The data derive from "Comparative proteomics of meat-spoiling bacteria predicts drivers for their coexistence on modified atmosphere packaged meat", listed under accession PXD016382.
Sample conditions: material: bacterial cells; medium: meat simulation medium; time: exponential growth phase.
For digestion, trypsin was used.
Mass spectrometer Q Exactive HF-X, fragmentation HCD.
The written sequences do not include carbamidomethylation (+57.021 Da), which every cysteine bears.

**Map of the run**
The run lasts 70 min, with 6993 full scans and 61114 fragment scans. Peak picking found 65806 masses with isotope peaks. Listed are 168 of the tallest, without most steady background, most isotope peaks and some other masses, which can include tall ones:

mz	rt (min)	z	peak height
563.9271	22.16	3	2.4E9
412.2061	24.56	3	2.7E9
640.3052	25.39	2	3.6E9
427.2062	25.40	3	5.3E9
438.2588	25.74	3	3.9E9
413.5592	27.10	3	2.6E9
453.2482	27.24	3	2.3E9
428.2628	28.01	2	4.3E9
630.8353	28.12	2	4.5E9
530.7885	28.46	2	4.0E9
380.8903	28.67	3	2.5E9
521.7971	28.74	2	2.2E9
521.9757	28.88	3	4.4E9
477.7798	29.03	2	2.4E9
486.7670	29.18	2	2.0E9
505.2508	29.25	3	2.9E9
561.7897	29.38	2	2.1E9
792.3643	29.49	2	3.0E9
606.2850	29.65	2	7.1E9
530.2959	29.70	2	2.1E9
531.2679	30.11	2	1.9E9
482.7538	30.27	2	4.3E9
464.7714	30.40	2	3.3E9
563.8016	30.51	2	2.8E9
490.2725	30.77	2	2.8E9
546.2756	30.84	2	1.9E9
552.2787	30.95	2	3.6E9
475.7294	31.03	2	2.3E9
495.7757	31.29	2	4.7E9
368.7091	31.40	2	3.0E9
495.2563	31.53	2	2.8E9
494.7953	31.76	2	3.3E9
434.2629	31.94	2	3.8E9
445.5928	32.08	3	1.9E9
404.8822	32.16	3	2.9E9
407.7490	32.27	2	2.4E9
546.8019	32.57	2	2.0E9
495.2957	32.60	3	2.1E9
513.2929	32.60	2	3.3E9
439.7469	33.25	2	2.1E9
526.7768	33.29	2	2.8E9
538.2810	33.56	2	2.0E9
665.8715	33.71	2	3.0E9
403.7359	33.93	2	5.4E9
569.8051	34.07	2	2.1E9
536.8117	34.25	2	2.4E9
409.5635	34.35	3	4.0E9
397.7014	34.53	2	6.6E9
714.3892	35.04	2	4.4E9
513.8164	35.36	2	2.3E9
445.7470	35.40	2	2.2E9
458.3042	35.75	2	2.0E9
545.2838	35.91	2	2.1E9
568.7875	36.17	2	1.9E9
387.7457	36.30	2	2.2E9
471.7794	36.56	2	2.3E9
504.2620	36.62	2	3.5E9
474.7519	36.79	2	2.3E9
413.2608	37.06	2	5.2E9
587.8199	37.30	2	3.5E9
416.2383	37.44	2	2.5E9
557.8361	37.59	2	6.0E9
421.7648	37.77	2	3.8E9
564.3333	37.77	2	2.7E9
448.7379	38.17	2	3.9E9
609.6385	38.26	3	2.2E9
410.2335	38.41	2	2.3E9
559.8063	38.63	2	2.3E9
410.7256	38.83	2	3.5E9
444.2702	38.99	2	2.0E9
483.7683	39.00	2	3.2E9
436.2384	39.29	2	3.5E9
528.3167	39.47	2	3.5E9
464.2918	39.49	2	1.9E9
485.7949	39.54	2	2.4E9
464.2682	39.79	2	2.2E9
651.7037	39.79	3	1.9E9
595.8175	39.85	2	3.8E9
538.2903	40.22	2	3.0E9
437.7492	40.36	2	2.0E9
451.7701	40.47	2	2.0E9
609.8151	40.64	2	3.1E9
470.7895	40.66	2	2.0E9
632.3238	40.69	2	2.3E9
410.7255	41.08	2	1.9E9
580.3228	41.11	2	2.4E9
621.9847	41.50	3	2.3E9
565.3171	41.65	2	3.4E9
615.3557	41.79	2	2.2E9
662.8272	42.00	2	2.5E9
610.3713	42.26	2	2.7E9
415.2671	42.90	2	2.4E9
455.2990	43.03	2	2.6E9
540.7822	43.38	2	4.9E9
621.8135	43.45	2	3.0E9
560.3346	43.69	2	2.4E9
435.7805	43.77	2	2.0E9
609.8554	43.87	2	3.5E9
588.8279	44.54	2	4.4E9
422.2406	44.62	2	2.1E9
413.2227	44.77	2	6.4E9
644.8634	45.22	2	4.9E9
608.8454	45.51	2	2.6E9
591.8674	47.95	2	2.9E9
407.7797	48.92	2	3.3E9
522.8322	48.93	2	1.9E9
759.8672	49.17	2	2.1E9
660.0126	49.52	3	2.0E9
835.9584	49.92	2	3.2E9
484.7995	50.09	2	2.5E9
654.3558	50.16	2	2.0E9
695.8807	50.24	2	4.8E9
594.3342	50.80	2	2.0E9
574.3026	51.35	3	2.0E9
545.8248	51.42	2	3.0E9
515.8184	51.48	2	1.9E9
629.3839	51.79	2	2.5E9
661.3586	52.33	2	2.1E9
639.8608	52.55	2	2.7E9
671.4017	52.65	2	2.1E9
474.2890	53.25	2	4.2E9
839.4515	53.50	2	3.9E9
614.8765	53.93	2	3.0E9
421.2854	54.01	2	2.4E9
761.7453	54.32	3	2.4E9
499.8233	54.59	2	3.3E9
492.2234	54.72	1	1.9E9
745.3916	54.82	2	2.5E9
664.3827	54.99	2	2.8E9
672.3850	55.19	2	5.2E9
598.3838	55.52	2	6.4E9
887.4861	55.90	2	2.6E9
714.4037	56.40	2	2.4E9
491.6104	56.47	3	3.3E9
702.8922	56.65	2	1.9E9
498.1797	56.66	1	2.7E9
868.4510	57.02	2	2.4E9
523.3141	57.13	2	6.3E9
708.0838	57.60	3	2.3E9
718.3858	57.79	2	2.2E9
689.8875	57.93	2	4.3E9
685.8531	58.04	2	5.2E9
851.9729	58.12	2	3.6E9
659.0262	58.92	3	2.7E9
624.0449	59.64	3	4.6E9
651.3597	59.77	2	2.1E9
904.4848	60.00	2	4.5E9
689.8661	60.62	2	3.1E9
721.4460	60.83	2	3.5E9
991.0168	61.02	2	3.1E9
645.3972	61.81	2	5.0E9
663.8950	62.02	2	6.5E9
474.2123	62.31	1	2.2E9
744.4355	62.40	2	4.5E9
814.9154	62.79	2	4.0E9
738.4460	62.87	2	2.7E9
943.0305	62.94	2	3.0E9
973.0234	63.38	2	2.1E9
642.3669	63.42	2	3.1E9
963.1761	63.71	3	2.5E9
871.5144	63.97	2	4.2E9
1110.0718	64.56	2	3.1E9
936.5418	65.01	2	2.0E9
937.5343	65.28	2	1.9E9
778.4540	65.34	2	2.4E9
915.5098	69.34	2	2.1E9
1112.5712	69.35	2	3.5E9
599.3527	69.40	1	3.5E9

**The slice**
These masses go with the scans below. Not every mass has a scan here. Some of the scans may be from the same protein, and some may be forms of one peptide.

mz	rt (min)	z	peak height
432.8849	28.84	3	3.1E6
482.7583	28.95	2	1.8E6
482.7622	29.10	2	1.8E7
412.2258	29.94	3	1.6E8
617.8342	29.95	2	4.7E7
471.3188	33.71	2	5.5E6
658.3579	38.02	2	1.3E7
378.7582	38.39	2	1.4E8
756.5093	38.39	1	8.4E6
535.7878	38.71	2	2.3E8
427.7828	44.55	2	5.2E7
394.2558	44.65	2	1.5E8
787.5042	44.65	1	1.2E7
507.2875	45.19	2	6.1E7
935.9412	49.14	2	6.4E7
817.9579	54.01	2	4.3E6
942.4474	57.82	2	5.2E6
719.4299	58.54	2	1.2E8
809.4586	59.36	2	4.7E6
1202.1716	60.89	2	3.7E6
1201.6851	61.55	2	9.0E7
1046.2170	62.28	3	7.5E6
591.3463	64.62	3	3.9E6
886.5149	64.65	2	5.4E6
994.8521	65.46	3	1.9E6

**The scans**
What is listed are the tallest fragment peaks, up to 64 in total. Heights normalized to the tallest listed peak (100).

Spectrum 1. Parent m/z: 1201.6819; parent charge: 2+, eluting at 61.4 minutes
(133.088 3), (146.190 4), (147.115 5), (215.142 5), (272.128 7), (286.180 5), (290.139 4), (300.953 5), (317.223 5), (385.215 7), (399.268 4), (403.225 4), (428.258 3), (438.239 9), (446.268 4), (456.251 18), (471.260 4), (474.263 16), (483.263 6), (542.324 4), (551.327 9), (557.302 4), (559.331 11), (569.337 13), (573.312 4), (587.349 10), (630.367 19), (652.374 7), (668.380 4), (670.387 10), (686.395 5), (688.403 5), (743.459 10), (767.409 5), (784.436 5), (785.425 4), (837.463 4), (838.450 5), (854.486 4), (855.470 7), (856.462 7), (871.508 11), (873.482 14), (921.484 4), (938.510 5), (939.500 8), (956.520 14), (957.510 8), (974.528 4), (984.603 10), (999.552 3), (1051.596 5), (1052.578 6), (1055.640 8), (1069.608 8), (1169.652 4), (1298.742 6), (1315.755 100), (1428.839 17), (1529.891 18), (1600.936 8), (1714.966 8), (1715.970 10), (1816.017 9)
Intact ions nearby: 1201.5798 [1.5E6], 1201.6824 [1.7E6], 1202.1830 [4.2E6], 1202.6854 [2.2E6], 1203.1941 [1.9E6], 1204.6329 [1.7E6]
Call: TSTLALTNATLPYALQIANQGIK
Probability: 99%
Other possibilities: none
Protein: Alanine dehydrogenase (ald, A0AAW8RA40)
Labelled peaks: 147.12 [y1], 317.22 [y3], 559.33 [y5], 630.37 [y6], 743.46 [y7], 871.51 [y8], 984.60 [y9], 1055.64 [y10], 1315.76 [y12], 1428.84 [y13], 1529.89 [y14], 1600.94 [y15], 1714.97 [y16], 1816.02 [y17], 290.14 [b3], 403.23 [b4], 474.26 [b5], 587.35 [b6], 688.40 [b7], 873.48 [b9], 974.53 [b10], 428.26 [y4-NH3], 854.49 [y8-NH3], 1298.74 [y12-NH3], 272.13 [b3-H2O], 385.22 [b4-H2O], 456.25 [b5-H2O], 569.34 [b6-H2O], 670.39 [b7-H2O], 784.44 [b8-H2O], 855.47 [b9-H2O], 856.46 [b9-NH3], 956.52 [b10-H2O], 957.51 [b10-NH3], 1069.61 [b11-H2O], 446.27 [a5], 215.14 [int(TL)], 286.18 [int(TLA)], 399.27 [int(TLAL)], 573.31 [int(PYALQ)], 686.40 [int(PYALQI)], 1715.97 [y16 iso1]

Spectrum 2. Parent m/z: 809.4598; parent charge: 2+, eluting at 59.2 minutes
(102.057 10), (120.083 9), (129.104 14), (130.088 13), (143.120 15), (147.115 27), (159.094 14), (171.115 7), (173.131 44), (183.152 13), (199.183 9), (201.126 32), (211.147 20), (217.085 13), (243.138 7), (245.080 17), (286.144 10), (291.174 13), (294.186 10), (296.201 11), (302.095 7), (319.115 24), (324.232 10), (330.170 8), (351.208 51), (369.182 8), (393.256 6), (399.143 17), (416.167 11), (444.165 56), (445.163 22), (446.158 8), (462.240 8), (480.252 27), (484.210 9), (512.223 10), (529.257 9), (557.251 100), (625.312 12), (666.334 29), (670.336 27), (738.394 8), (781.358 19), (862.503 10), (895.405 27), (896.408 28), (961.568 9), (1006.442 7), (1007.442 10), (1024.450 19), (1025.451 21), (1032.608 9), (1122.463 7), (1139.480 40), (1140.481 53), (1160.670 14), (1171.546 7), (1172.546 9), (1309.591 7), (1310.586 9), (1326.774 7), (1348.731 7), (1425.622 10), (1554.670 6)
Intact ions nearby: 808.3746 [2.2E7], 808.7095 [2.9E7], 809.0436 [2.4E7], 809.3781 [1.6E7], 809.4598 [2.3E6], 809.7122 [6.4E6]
Call: VGIGMGAAVTILDVSSK
Probability: 90%
Other possibilities: none
Protein: a variant or close relative of Alanine dehydrogenase (ald, A0AAW8RA40)
Labelled peaks: 147.12 [y1], 862.50 [y8], 961.57 [y9], 1032.61 [y10], 1160.67 [y12], 1348.73 [y14], 130.09 [y1-NH3], 129.10 [a2]

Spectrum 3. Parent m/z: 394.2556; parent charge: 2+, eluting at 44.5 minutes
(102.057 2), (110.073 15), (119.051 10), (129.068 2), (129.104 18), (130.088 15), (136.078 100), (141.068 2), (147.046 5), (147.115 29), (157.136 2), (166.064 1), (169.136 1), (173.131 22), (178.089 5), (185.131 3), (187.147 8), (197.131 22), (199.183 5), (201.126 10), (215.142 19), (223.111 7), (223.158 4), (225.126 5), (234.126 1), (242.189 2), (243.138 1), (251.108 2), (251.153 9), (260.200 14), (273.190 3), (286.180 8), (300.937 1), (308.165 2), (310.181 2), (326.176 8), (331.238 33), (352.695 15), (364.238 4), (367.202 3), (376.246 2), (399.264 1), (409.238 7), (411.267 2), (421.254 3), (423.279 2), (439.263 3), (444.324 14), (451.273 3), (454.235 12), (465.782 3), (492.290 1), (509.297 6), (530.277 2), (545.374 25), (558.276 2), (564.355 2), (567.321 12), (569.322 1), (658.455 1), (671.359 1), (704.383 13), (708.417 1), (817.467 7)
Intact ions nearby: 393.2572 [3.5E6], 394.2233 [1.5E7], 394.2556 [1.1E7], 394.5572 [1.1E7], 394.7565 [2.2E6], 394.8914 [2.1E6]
Call: ELTLALK
Probability: 99%
Other possibilities: none
Protein: Alanine dehydrogenase (ald, A0AAW8RA40)
Labelled peaks: 147.12 [y1], 260.20 [y2], 331.24 [y3], 444.32 [y4], 545.37 [y5], 273.19 [y5²⁺], 658.46 [y6], 243.14 [b2], 129.10 [y1-H2O], 130.09 [y1-NH3], 242.19 [y2-H2O], 225.13 [b2-H2O], 326.18 [b3-H2O], 439.26 [b4-H2O], 102.06 [a1], 215.14 [a2], 286.18 [int(TLA)], 399.26 [int(LTLA)]

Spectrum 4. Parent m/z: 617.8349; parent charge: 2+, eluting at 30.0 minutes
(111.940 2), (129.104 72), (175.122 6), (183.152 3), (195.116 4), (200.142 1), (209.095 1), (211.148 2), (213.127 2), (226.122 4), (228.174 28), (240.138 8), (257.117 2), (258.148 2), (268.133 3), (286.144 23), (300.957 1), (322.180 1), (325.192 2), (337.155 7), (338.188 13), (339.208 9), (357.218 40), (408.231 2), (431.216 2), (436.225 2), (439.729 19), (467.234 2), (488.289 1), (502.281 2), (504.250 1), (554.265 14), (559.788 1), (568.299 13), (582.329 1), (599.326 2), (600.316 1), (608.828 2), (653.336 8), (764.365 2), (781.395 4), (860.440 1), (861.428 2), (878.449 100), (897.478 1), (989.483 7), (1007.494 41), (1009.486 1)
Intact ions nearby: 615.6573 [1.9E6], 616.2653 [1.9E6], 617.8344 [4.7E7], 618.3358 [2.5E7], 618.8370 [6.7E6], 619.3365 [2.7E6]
Call: VKEPQVSEYR
Probability: 99%
Other possibilities: none
Protein: Alanine dehydrogenase (ald, A0AAW8RA40)
Labelled peaks: 175.12 [y1], 338.19 [y2], 467.23 [y3], 554.27 [y4], 653.34 [y5], 781.40 [y6], 878.45 [y7], 439.73 [y7²⁺], 1007.49 [y8], 504.25 [y8²⁺], 568.30 [y9²⁺], 228.17 [b2], 357.22 [b3], 582.33 [b5], 897.48 [b8], 764.37 [y6-NH3], 860.44 [y7-H2O], 861.43 [y7-NH3], 431.22 [y7-NH3²⁺], 989.48 [y8-H2O], 559.79 [y9-NH3²⁺], 211.15 [b2-NH3], 339.21 [b3-H2O], 608.83 [parent-H2O²⁺], 226.12 [int(PQ)], 240.14 [int(KE-H2O)], 258.15 [int(KE)], 325.19 [int(PQV)]

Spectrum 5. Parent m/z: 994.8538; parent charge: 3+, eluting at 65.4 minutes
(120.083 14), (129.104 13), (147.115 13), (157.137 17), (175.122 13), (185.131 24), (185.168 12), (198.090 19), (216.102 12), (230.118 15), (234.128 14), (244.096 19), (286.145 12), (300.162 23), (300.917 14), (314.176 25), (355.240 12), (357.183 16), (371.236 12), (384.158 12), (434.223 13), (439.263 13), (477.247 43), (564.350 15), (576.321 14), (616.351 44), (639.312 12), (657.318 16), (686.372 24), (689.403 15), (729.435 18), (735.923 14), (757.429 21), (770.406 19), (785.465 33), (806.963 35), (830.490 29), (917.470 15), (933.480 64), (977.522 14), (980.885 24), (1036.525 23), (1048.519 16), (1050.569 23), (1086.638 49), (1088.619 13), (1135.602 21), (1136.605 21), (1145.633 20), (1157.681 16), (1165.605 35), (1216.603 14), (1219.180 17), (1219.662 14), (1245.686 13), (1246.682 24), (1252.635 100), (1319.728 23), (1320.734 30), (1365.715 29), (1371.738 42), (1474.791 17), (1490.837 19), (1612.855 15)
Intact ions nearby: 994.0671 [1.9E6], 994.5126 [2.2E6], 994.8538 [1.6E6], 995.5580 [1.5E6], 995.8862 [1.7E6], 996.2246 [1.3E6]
Call: LAELDDLFGNQINTAISN(deam)GYTIAQELR with an M+2 precursor
Probability: 90%
Other possibilities: none
Protein: Alanine dehydrogenase (ald, A0AAW8RA40)
Labelled peaks: 175.12 [y1], 616.35 [y5], 729.44 [y6], 830.49 [y7], 1050.57 [y9], 1165.61 [y10], 1252.64 [y11], 1365.72 [y12], 185.13 [b2], 314.18 [b3], 657.32 [b6], 770.41 [b7], 917.47 [b8], 1216.60 [b11], 300.16 [y5-NH3²⁺], 639.31 [b6-H2O], 157.14 [a2], 120.08 [immonium F]

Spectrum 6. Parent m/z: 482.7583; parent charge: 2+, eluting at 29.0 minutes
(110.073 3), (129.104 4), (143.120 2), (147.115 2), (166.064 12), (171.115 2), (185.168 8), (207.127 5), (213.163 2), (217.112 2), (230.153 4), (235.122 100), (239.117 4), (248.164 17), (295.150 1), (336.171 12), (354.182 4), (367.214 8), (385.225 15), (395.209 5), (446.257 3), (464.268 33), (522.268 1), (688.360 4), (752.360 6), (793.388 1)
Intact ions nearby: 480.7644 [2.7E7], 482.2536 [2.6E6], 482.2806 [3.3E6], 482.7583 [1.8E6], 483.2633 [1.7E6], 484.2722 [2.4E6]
Call: LVTEEM(ox)VK
Probability: 90%
Other possibilities: none
Protein: a variant or close relative of Alanine dehydrogenase (ald, A0AAW8RA40)
Labelled peaks: 147.12 [y1], 522.27 [y4], 752.36 [y6], 213.16 [b2], 185.17 [a2]

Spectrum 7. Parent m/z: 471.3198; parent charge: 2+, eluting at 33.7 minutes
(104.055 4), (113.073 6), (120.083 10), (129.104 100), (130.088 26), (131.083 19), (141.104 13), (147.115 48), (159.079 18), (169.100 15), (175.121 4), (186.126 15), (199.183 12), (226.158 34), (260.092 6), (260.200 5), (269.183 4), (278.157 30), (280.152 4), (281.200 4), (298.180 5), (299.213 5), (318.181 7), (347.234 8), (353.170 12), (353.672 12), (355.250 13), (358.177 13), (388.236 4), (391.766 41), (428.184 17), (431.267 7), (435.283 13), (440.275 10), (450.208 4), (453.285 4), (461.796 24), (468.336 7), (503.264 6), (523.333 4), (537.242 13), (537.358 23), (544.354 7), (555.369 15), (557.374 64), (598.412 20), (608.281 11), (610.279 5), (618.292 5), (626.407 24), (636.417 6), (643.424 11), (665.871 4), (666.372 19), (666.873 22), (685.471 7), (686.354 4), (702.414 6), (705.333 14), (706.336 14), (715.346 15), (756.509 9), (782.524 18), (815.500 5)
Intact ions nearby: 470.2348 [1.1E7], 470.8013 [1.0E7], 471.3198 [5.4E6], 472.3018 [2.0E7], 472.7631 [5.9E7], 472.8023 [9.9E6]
Call: GKIVIIGGGK
Probability: 99%
Other possibilities: none
Protein: Alanine dehydrogenase (ald, A0AAW8RA40)
Labelled peaks: 147.12 [y1], 318.18 [y4], 431.27 [y5], 544.35 [y6], 643.42 [y7], 756.51 [y8], 186.13 [b2], 299.21 [b3], 129.10 [y1-H2O], 130.09 [y1-NH3], 169.10 [b2-NH3], 281.20 [b3-H2O]

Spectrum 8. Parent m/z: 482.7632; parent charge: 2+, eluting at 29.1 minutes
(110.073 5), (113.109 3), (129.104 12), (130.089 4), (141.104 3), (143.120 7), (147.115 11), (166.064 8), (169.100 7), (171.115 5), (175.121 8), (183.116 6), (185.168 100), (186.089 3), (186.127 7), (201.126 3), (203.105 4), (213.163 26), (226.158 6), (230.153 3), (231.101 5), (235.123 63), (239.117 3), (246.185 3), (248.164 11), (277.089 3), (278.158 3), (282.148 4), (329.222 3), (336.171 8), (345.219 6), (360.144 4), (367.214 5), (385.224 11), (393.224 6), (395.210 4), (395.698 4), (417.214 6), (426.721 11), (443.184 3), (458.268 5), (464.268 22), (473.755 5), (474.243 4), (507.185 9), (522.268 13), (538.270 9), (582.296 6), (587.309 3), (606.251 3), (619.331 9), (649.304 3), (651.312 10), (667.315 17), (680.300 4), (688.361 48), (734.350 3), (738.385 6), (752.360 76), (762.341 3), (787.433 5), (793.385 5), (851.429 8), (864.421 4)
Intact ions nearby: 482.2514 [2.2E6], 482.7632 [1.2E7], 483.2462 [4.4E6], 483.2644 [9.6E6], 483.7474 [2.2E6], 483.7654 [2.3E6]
The same precursor as scan 6 and at about the same time. The peaks in common include scan 6's b2, y1, y4 and y6.
Call: LVTEEM(ox)VK
Probability: 99%
Other possibilities: none
Protein: a variant or close relative of Alanine dehydrogenase (ald, A0AAW8RA40)
Labelled peaks: 147.12 [y1], 246.19 [y2], 393.22 [y3], 522.27 [y4], 651.31 [y5], 752.36 [y6], 851.43 [y7], 213.16 [b2], 129.10 [y1-H2O], 130.09 [y1-NH3], 329.22 [y3-CH4SO], 458.27 [y4-CH4SO], 587.31 [y5-CH4SO], 688.36 [y6-CH4SO], 734.35 [y6-H2O], 787.43 [y7-CH4SO], 417.21 [y7-H2O²⁺], 185.17 [a2], 473.76 [parent-H2O²⁺], 183.12 [int(VT-H2O)], 201.13 [int(VT)], 203.11 [int(TE-CO)], 231.10 [int(TE)], 277.09 [int(EM(ox))], 360.14 [int(TEE)], 507.19 [int(TEEM(ox))]

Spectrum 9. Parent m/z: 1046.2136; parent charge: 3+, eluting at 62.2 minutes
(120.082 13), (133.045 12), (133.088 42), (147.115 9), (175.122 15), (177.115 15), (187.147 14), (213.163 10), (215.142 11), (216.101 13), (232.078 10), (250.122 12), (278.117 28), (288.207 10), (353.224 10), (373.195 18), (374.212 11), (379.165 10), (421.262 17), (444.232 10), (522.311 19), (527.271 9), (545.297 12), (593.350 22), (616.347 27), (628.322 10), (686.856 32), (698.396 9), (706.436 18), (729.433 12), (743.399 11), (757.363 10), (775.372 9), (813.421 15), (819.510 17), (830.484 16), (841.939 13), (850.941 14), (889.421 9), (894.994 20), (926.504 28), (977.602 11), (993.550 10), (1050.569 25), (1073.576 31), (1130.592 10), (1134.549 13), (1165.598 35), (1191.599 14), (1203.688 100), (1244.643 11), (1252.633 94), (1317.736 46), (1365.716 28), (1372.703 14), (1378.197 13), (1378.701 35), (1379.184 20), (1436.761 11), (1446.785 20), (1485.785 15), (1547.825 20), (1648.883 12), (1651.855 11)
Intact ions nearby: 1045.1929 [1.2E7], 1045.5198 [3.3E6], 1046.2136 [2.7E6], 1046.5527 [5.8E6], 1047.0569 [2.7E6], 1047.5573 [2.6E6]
Call: RLAELDDLFGNQINTAISN(deam)GYTIAQELR
Probability: 99%
Other possibilities: none
Protein: Alanine dehydrogenase (ald, A0AAW8RA40)
Labelled peaks: 175.12 [y1], 288.21 [y2], 616.35 [y5], 729.43 [y6], 830.48 [y7], 993.55 [y8], 1050.57 [y9], 1165.60 [y10], 1252.63 [y11], 1365.72 [y12], 1436.76 [y13], 1651.86 [y15], 698.40 [b6], 813.42 [b7], 926.50 [b8], 1073.58 [b9], 1130.59 [b10], 1244.64 [b11], 1372.70 [b12], 686.86 [b12²⁺], 1485.79 [b13], 743.40 [b13²⁺], 850.94 [b15²⁺], 841.94 [b15-H2O²⁺], 187.15 [int(TI-CO)], 215.14 [int(TI)], 216.10 [int(NT)], 120.08 [immonium F]

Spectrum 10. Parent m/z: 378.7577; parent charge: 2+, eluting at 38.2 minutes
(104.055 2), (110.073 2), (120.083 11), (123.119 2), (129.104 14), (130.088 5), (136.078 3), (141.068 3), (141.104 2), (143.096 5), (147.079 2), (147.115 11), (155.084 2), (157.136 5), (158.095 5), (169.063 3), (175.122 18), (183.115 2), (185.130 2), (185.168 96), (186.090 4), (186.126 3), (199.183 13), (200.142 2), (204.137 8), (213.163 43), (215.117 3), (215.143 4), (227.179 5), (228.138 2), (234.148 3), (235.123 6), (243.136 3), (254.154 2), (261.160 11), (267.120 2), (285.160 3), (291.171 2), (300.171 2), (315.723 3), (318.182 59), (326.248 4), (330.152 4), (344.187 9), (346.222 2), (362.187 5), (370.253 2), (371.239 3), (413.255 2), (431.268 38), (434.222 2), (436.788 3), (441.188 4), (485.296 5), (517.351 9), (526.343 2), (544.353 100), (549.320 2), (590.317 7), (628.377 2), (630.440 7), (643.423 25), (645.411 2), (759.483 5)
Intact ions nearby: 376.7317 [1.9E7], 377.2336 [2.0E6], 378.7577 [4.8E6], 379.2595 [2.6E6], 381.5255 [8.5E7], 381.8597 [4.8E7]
Relative to scan 7, this peptide measures about 185.12 Da lighter. The peaks in common include scan 7's y1, y4, y5, y6 and y7.
Call: IVIIGGGK
Probability: 99%
Other possibilities: none
Protein: Alanine dehydrogenase (ald, A0AAW8RA40)
Labelled peaks: 147.12 [y1], 204.14 [y2], 261.16 [y3], 318.18 [y4], 431.27 [y5], 544.35 [y6], 643.42 [y7], 213.16 [b2], 326.25 [b3], 129.10 [y1-H2O], 130.09 [y1-NH3], 186.13 [y2-H2O], 300.17 [y4-H2O], 185.17 [a2], 199.18 [int(II-CO)], 227.18 [int(II)], 228.14 [int(IGG)], 285.16 [int(IGGG)]

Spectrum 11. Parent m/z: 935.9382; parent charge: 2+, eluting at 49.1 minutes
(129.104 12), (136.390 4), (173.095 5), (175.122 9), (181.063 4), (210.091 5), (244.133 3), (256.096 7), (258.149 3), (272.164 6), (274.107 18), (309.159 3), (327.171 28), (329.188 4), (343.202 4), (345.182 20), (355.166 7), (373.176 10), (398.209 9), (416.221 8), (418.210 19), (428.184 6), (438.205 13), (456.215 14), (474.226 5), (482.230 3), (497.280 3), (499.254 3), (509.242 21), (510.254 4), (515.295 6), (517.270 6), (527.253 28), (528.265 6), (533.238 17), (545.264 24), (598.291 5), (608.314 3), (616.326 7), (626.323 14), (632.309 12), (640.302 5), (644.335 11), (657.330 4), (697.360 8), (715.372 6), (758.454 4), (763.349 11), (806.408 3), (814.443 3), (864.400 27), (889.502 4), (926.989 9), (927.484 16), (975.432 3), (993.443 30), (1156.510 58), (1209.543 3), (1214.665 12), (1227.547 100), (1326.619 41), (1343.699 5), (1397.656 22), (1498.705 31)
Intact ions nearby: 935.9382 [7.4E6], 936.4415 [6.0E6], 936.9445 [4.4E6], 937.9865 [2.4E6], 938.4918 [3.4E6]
Call: ESGVTAVAYETMVDNER
Probability: 99%
Other possibilities: none
Protein: Alanine dehydrogenase (ald, A0AAW8RA40)
Labelled peaks: 175.12 [y1], 418.21 [y3], 533.24 [y4], 632.31 [y5], 763.35 [y6], 864.40 [y7], 993.44 [y8], 1156.51 [y9], 1227.55 [y10], 1326.62 [y11], 1397.66 [y12], 1498.71 [y13], 274.11 [b3], 373.18 [b4], 474.23 [b5], 545.26 [b6], 644.34 [b7], 715.37 [b8], 975.43 [y8-H2O], 1209.54 [y10-H2O], 256.10 [b3-H2O], 355.17 [b4-H2O], 456.22 [b5-H2O], 527.25 [b6-H2O], 626.32 [b7-H2O], 697.36 [b8-H2O], 345.18 [a4], 517.27 [a6], 173.10 [int(TA)], 244.13 [int(SGV)], 258.15 [int(GVT)], 272.16 [int(VTA)], 329.19 [int(GVTA)], 343.20 [int(TAVA)]

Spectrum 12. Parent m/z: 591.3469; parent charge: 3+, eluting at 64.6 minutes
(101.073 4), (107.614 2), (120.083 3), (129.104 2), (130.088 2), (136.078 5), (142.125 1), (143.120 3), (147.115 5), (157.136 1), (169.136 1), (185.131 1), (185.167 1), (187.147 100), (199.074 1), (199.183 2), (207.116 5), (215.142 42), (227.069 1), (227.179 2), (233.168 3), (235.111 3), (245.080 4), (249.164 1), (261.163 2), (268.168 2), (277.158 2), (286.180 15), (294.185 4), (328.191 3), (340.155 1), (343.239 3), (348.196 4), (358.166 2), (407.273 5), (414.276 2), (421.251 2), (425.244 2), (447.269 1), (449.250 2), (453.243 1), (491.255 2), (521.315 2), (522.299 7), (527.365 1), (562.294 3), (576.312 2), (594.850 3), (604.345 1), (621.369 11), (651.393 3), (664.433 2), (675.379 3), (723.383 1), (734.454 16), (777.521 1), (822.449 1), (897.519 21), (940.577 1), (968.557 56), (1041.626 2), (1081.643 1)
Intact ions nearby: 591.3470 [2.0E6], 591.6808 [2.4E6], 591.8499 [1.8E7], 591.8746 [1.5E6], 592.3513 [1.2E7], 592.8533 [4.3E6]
Call: EDLILFTYLHLAPVK
Probability: 90%
Other possibilities: none
Protein: Alanine dehydrogenase (ald, A0AAW8RA40)
Labelled peaks: 147.12 [y1], 343.24 [y3], 414.28 [y4], 527.37 [y5], 940.58 [y8], 1041.63 [y9], 521.32 [y9²⁺], 594.85 [y10²⁺], 651.39 [y11²⁺], 245.08 [b2], 358.17 [b3], 129.10 [y1-H2O], 130.09 [y1-NH3], 227.07 [b2-H2O], 340.16 [b3-H2O], 453.24 [b4-H2O], 120.08 [immonium F], 136.08 [immonium Y]
Probably co-isolated: TLAYLVDLFK, 2+, precursor 591.85. Ions: 215.14 [b2], 286.18 [b3], 294.19 [y2], 407.27 [y3], 522.30 [y4], 621.37 [y5], 734.45 [y6], 897.52 [y7], 968.56 [y8], 1081.64 [y9]

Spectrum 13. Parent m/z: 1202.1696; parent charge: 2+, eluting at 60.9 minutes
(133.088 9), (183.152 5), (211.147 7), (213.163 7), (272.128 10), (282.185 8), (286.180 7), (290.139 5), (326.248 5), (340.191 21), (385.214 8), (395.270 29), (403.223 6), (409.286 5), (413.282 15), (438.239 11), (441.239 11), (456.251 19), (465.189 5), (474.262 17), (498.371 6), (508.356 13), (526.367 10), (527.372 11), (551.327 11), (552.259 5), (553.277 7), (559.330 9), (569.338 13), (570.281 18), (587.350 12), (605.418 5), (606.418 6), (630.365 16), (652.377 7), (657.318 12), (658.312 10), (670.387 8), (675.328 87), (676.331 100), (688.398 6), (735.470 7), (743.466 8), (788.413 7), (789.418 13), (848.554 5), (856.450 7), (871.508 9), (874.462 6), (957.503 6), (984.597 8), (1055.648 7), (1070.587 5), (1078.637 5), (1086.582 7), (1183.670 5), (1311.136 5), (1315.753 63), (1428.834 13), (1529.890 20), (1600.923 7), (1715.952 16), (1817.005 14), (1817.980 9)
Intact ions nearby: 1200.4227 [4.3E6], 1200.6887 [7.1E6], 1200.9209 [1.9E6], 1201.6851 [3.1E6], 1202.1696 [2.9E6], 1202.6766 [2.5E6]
Against scan 1, the neutral mass is about 0.98 Da heavier. Recurring here: scan 1's y6, y8, y9, y10, y12, y13, y14 and y15. Moved by the same mass: that scan's b9 to 874.46, y16 to 1715.95, y17 to 1817.01.
Call: TSTLALTN(deam)ATLPYALQIANQGIK
Probability: 99%
Other possibilities: none
Protein: Alanine dehydrogenase (ald, A0AAW8RA40)
Labelled peaks: 559.33 [y5], 630.37 [y6], 871.51 [y8], 984.60 [y9], 1055.65 [y10], 1315.75 [y12], 1428.83 [y13], 1529.89 [y14], 1600.92 [y15], 1715.95 [y16], 1817.01 [y17], 290.14 [b3], 403.22 [b4], 474.26 [b5], 587.35 [b6], 688.40 [b7], 874.46 [b9], 272.13 [b3-H2O], 385.21 [b4-H2O], 456.25 [b5-H2O], 569.34 [b6-H2O], 670.39 [b7-H2O], 856.45 [b9-H2O], 957.50 [b10-H2O], 1070.59 [b11-H2O], 286.18 [int(TLA)]

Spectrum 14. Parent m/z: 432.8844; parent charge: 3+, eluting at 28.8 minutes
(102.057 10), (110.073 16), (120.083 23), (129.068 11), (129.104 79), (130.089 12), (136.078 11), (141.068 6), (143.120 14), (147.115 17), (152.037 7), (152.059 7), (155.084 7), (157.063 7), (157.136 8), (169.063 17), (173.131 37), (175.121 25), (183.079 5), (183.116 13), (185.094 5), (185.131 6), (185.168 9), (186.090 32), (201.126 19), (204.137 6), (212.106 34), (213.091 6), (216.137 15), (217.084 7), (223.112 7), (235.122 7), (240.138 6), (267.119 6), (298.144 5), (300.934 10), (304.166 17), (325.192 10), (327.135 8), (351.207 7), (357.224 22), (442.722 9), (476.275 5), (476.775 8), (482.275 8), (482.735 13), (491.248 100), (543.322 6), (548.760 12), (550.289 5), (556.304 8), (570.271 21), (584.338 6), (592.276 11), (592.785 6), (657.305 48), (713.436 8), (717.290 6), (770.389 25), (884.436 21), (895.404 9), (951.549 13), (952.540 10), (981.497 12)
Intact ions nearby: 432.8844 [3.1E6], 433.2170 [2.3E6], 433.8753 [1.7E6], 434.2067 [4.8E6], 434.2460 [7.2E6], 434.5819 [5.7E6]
Call: LSDPNLSHEER
Probability: 99%
Other possibilities: none
Protein: Uncharacterized protein (CKN69_12830, A0A7Z8G4H0)
Labelled peaks: 175.12 [y1], 304.17 [y2], 570.27 [y4], 657.31 [y5], 770.39 [y6], 884.44 [y7], 442.72 [y7²⁺], 981.50 [y8], 491.25 [y8²⁺], 548.76 [y9²⁺], 592.28 [y10²⁺], 201.13 [b2], 482.74 [y8-NH3²⁺], 183.12 [b2-H2O], 298.14 [b3-H2O], 173.13 [a2], 185.09 [int(DP-CO)], 212.11 [int(PN)], 213.09 [int(DP)], 325.19 [int(PNL)], 327.14 [int(DPN)], 102.06 [immonium E], 110.07 [immonium H]

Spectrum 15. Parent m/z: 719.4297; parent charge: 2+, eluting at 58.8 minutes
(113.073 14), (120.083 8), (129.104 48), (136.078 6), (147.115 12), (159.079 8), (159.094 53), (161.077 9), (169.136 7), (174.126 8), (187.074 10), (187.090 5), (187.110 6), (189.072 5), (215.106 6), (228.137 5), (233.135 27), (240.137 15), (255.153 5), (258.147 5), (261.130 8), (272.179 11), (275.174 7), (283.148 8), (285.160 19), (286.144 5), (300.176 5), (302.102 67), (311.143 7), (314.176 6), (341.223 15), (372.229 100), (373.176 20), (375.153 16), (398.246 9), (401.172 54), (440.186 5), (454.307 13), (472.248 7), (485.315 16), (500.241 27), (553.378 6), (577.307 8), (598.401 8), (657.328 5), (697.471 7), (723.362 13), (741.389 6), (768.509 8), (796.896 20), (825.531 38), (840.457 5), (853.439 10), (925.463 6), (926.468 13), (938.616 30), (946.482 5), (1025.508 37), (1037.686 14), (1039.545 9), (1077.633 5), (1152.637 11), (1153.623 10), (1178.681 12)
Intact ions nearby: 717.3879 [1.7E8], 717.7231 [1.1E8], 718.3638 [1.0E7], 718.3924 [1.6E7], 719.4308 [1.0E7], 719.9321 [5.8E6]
Call: DADVVIGAVLIPGAK
Probability: 99%
Other possibilities: none
Protein: Alanine dehydrogenase (ald, A0AAW8RA40)
Labelled peaks: 147.12 [y1], 275.17 [y3], 372.23 [y4], 485.32 [y5], 598.40 [y6], 697.47 [y7], 768.51 [y8], 825.53 [y9], 938.62 [y10], 1037.69 [y11], 187.07 [b2], 302.10 [b3], 401.17 [b4], 500.24 [b5], 741.39 [b8], 840.46 [b9], 129.10 [y1-H2O], 258.15 [y3-NH3], 159.08 [a2], 373.18 [a4], 472.25 [a5], 187.11 [int(DV-CO)], 215.11 [int(DV)], 228.14 [int(GAV)], 286.14 [int(ADV)], 314.18 [int(DVV)], 341.22 [int(VIGA)]

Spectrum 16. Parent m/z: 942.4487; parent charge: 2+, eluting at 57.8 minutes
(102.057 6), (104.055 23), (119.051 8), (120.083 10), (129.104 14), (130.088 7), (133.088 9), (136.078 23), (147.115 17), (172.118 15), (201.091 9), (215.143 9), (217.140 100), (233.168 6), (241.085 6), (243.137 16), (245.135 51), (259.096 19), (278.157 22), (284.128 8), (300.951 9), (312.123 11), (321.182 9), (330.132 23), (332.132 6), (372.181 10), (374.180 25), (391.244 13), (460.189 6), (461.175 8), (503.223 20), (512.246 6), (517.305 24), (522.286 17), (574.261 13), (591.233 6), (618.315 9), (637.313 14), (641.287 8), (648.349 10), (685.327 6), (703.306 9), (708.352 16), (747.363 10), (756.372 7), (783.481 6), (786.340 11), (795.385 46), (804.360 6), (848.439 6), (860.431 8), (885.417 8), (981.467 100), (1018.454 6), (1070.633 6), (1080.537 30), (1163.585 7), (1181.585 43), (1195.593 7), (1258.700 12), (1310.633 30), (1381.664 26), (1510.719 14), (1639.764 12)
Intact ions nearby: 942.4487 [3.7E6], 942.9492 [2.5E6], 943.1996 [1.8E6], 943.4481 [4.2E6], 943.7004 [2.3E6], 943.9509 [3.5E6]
Call: MIEEAETVWSADMIMK
Probability: 99%
Other possibilities: none
Protein: Alanine dehydrogenase (ald, A0AAW8RA40)
Labelled peaks: 147.12 [y1], 278.16 [y2], 391.24 [y3], 522.29 [y4], 637.31 [y5], 708.35 [y6], 795.39 [y7], 981.47 [y8], 1080.54 [y9], 1181.59 [y10], 1310.63 [y11], 1381.66 [y12], 1510.72 [y13], 1639.76 [y14], 245.14 [b2], 374.18 [b3], 503.22 [b4], 574.26 [b5], 703.31 [b6], 804.36 [b7], 129.10 [y1-H2O], 130.09 [y1-NH3], 1163.59 [y10-H2O], 786.34 [b7-H2O], 885.42 [b8-H2O], 217.14 [a2], 201.09 [int(EA)], 215.14 [int(IE-CO)], 241.09 [int(EE-H2O)], 243.14 [int(IE)], 259.10 [int(EE)], 312.12 [int(EEA-H2O)], 330.13 [int(EEA)], 372.18 [int(IEE)], 460.19 [int(WSAD)], 102.06 [immonium E], 104.06 [immonium M]

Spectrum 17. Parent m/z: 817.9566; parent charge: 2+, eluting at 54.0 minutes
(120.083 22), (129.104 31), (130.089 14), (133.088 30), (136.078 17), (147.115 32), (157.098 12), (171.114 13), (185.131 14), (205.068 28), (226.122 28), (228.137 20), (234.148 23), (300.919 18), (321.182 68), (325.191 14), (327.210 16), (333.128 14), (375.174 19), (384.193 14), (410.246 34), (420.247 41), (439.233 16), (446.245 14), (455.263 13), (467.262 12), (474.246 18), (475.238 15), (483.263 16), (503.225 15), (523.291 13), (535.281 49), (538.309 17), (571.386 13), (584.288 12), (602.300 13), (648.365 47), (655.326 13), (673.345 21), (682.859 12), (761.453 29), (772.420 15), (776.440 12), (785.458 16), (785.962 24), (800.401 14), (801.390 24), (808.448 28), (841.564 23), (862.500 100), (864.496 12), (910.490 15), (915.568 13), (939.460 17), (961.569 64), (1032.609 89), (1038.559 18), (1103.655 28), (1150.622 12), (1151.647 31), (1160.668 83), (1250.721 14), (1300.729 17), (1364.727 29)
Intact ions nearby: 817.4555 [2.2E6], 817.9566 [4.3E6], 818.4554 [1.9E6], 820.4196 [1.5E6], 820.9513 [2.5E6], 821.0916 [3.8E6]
Call: VGIGM(ox)GAAVTILDVSSK with an M+1 precursor
Probability: 99%
Other possibilities: none
Protein: a variant or close relative of Alanine dehydrogenase (ald, A0AAW8RA40)
Labelled peaks: 147.12 [y1], 234.15 [y2], 321.18 [y3], 420.25 [y4], 535.28 [y5], 648.37 [y6], 761.45 [y7], 862.50 [y8], 961.57 [y9], 1032.61 [y10], 1103.66 [y11], 1160.67 [y12], 1364.73 [y14], 157.10 [b2], 327.21 [b4], 474.25 [b5], 602.30 [b7], 673.35 [b8], 772.42 [b9], 130.09 [y1-NH3], 1300.73 [y14-CH4SO], 410.25 [b5-CH4SO], 538.31 [b7-CH4SO], 584.29 [b7-H2O], 655.33 [b8-H2O], 129.10 [a2], 785.46 [parent-CH4SO²⁺], 808.45 [parent-H2O²⁺], 171.11 [int(GI)], 205.07 [int(GM(ox))], 228.14 [int(GIG)], 333.13 [int(GM(ox)GA)], 375.17 [int(GIGM(ox))], 785.96 [parent-CH4SO²⁺ iso1]

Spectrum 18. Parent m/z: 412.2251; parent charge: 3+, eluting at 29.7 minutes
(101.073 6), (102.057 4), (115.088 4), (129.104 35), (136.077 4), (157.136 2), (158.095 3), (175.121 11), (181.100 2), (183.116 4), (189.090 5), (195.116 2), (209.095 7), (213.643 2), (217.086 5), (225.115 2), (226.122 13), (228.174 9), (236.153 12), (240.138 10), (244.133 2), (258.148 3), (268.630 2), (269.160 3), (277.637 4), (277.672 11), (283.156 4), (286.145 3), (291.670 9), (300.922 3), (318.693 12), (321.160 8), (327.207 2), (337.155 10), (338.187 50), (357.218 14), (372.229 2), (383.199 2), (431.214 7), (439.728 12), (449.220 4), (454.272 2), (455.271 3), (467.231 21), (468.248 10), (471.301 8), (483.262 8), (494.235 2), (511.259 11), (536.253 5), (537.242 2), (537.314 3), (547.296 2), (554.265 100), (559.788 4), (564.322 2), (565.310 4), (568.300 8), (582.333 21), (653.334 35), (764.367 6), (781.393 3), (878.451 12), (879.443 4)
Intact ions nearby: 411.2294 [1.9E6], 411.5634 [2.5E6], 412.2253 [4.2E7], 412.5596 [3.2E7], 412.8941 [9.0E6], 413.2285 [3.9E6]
Same neutral mass as scan 4, in a different charge state and at about the same time. Recurring here: that scan's y2, y3, y4, y5, y6, y7, y7²⁺ and y9²⁺.
Call: VKEPQVSEYR
Probability: 99%
Other possibilities: none
Protein: Alanine dehydrogenase (ald, A0AAW8RA40)
Labelled peaks: 175.12 [y1], 338.19 [y2], 467.23 [y3], 554.27 [y4], 277.64 [y4²⁺], 653.33 [y5], 781.39 [y6], 878.45 [y7], 439.73 [y7²⁺], 568.30 [y9²⁺], 228.17 [b2], 357.22 [b3], 454.27 [b4], 582.33 [b5], 291.67 [b5²⁺], 158.10 [y1-NH3], 321.16 [y2-NH3], 449.22 [y3-H2O], 225.12 [y3-H2O²⁺], 536.25 [y4-H2O], 537.24 [y4-NH3], 268.63 [y4-H2O²⁺], 764.37 [y6-NH3], 431.21 [y7-NH3²⁺], 559.79 [y9-NH3²⁺], 564.32 [b5-H2O], 565.31 [b5-NH3], 283.16 [b5-NH3²⁺], 189.09 [int(SE-CO)], 217.09 [int(SE)], 226.12 [int(PQ)], 240.14 [int(KE-H2O)], 258.15 [int(KE)], 483.26 [int(KEPQ)], 101.07 [immonium Q], 102.06 [immonium E], 136.08 [immonium Y]

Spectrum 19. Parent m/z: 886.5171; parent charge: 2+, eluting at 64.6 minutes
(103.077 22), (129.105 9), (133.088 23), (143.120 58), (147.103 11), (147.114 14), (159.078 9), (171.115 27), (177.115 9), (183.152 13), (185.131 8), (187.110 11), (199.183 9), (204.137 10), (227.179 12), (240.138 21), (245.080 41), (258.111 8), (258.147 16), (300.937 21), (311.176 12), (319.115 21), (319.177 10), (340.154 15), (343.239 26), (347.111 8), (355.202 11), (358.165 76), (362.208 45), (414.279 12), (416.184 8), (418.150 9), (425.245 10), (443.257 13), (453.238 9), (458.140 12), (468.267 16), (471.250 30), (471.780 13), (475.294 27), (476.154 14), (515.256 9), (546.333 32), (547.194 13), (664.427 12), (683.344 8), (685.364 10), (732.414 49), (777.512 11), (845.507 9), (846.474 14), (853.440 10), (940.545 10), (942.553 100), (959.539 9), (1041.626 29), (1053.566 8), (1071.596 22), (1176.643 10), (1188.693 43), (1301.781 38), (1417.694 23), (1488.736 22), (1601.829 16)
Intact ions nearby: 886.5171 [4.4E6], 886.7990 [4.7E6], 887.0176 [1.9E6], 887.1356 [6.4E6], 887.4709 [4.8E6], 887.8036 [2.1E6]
Same neutral mass as scan 12, in a different charge state and at about the same time. Shared peaks include scan 12's b2, b3, y1, y3, y4 and y9.
Call: EDLILFTYLHLAPVK
Probability: 99%
Other possibilities: none
Protein: Alanine dehydrogenase (ald, A0AAW8RA40)
Labelled peaks: 147.11 [y1], 343.24 [y3], 414.28 [y4], 664.43 [y6], 777.51 [y7], 1041.63 [y9], 1188.69 [y10], 1301.78 [y11], 245.08 [b2], 358.17 [b3], 471.25 [b4], 129.11 [y1-H2O], 340.15 [b3-H2O], 453.24 [b4-H2O], 443.26 [a4]

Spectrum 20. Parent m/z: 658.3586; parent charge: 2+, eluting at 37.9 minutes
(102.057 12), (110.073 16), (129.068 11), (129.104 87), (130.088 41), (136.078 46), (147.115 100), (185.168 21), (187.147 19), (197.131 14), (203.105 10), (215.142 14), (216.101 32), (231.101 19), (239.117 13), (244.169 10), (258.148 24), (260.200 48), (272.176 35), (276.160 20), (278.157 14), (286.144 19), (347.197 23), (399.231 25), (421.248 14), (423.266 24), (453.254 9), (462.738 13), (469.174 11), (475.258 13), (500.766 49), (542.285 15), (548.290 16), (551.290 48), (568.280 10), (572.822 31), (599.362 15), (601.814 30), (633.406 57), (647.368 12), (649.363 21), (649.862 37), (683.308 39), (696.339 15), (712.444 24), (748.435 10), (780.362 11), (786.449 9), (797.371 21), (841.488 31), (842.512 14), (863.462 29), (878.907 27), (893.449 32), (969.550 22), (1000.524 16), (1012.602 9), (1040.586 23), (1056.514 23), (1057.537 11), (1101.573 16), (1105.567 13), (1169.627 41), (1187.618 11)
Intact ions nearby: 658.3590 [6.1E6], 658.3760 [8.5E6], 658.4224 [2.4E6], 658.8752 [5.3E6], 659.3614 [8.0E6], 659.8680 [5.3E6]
Call: ITTHDDPIYLK
Probability: 98%
Other possibilities: none
Protein: Alanine dehydrogenase (ald, A0AAW8RA40)
Labelled peaks: 147.12 [y1], 260.20 [y2], 423.27 [y3], 633.41 [y5], 748.44 [y6], 863.46 [y7], 1000.52 [y8], 500.77 [y8²⁺], 1101.57 [y9], 551.29 [y9²⁺], 601.81 [y10²⁺], 215.14 [b2], 453.25 [b4], 568.28 [b5], 683.31 [b6], 780.36 [b7], 893.45 [b8], 1056.51 [b9], 129.10 [y1-H2O], 130.09 [y1-NH3], 542.29 [y9-H2O²⁺], 197.13 [b2-H2O], 187.15 [a2], 203.11 [int(TT)], 239.12 [int(TH)], 469.17 [int(THDD)], 110.07 [immonium H], 136.08 [immonium Y]
Probably co-isolated: RLETVLEQAEK, 2+, precursor 658.38. Ions: 276.16 [y2], 347.20 [y3], 475.26 [y4], 599.36 [b5], 712.44 [b6], 841.49 [b7], 969.55 [b8], 1040.59 [b9], 1169.63 [b10]

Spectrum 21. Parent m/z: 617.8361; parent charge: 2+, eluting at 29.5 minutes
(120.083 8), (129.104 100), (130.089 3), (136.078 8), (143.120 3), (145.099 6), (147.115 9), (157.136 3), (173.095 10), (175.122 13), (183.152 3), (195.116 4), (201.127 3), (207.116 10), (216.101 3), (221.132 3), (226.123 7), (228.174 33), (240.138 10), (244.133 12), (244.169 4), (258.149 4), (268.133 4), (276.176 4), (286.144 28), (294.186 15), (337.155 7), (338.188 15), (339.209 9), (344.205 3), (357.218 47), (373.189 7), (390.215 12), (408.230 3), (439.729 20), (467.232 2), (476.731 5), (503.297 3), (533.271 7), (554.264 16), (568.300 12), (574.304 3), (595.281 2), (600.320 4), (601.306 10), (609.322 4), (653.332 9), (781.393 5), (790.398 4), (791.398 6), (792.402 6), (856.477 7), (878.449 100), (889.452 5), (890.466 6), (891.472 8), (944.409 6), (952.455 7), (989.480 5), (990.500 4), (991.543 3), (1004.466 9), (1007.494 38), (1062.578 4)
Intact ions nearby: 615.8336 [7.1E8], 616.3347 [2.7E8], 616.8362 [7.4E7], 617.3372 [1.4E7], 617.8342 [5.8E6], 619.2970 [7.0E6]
Same precursor as scan 4 and at about the same time. Recurring here: that scan's y3, y4, y5, y6, y7, y7²⁺, y8 and y9²⁺.
Call: VKEPQVSEYR
Probability: 99%
Other possibilities: none
Protein: Alanine dehydrogenase (ald, A0AAW8RA40)
Labelled peaks: 175.12 [y1], 338.19 [y2], 467.23 [y3], 554.26 [y4], 653.33 [y5], 781.39 [y6], 878.45 [y7], 439.73 [y7²⁺], 1007.49 [y8], 568.30 [y9²⁺], 228.17 [b2], 357.22 [b3], 989.48 [y8-H2O], 339.21 [b3-H2O], 609.32 [parent-NH3²⁺], 226.12 [int(PQ)], 240.14 [int(KE-H2O)], 258.15 [int(KE)], 136.08 [immonium Y]

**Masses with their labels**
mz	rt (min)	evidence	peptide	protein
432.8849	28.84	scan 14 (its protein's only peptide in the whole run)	LSDPNLSHEER	Uncharacterized protein (A0A7Z8G4H0) (rests on one peptide)
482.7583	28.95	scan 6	LVTEEM(ox)VK	a variant or close relative of ald
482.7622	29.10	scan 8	LVTEEM(ox)VK	a variant or close relative of ald
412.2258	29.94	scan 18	VKEPQVSEYR	ald
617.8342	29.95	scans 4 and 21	VKEPQVSEYR	ald
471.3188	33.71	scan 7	GKIVIIGGGK	ald
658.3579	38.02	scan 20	ITTHDDPIYLK	ald
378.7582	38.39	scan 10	IVIIGGGK	ald
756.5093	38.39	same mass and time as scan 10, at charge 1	IVIIGGGK	ald
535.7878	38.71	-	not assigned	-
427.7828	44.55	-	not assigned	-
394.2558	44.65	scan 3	ELTLALK	ald
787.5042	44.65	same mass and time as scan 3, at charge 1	ELTLALK	ald
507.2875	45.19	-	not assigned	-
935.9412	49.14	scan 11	ESGVTAVAYETMVDNER	ald
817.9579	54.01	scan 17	VGIGM(ox)GAAVTILDVSSK with an M+1 precursor	a variant or close relative of ald
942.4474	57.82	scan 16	MIEEAETVWSADMIMK	ald
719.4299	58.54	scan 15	DADVVIGAVLIPGAK	ald
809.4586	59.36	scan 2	VGIGMGAAVTILDVSSK	a variant or close relative of ald
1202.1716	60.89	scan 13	TSTLALTN(deam)ATLPYALQIANQGIK	ald
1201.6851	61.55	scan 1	TSTLALTNATLPYALQIANQGIK	ald
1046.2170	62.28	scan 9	RLAELDDLFGNQINTAISN(deam)GYTIAQELR	ald
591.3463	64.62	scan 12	EDLILFTYLHLAPVK	ald
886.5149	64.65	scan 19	EDLILFTYLHLAPVK	ald
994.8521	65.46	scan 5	LAELDDLFGNQINTAISN(deam)GYTIAQELR with an M+2 precursor	ald

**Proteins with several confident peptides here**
- Scans 1, 2, 3, 4, 5, 6, 7, 8, 9, 10, 11, 12, 13, 15, 16, 17, 18, 19, 20 and 21: 14 peptides of Alanine dehydrogenase (ald, A0AAW8RA40) or of its close relatives.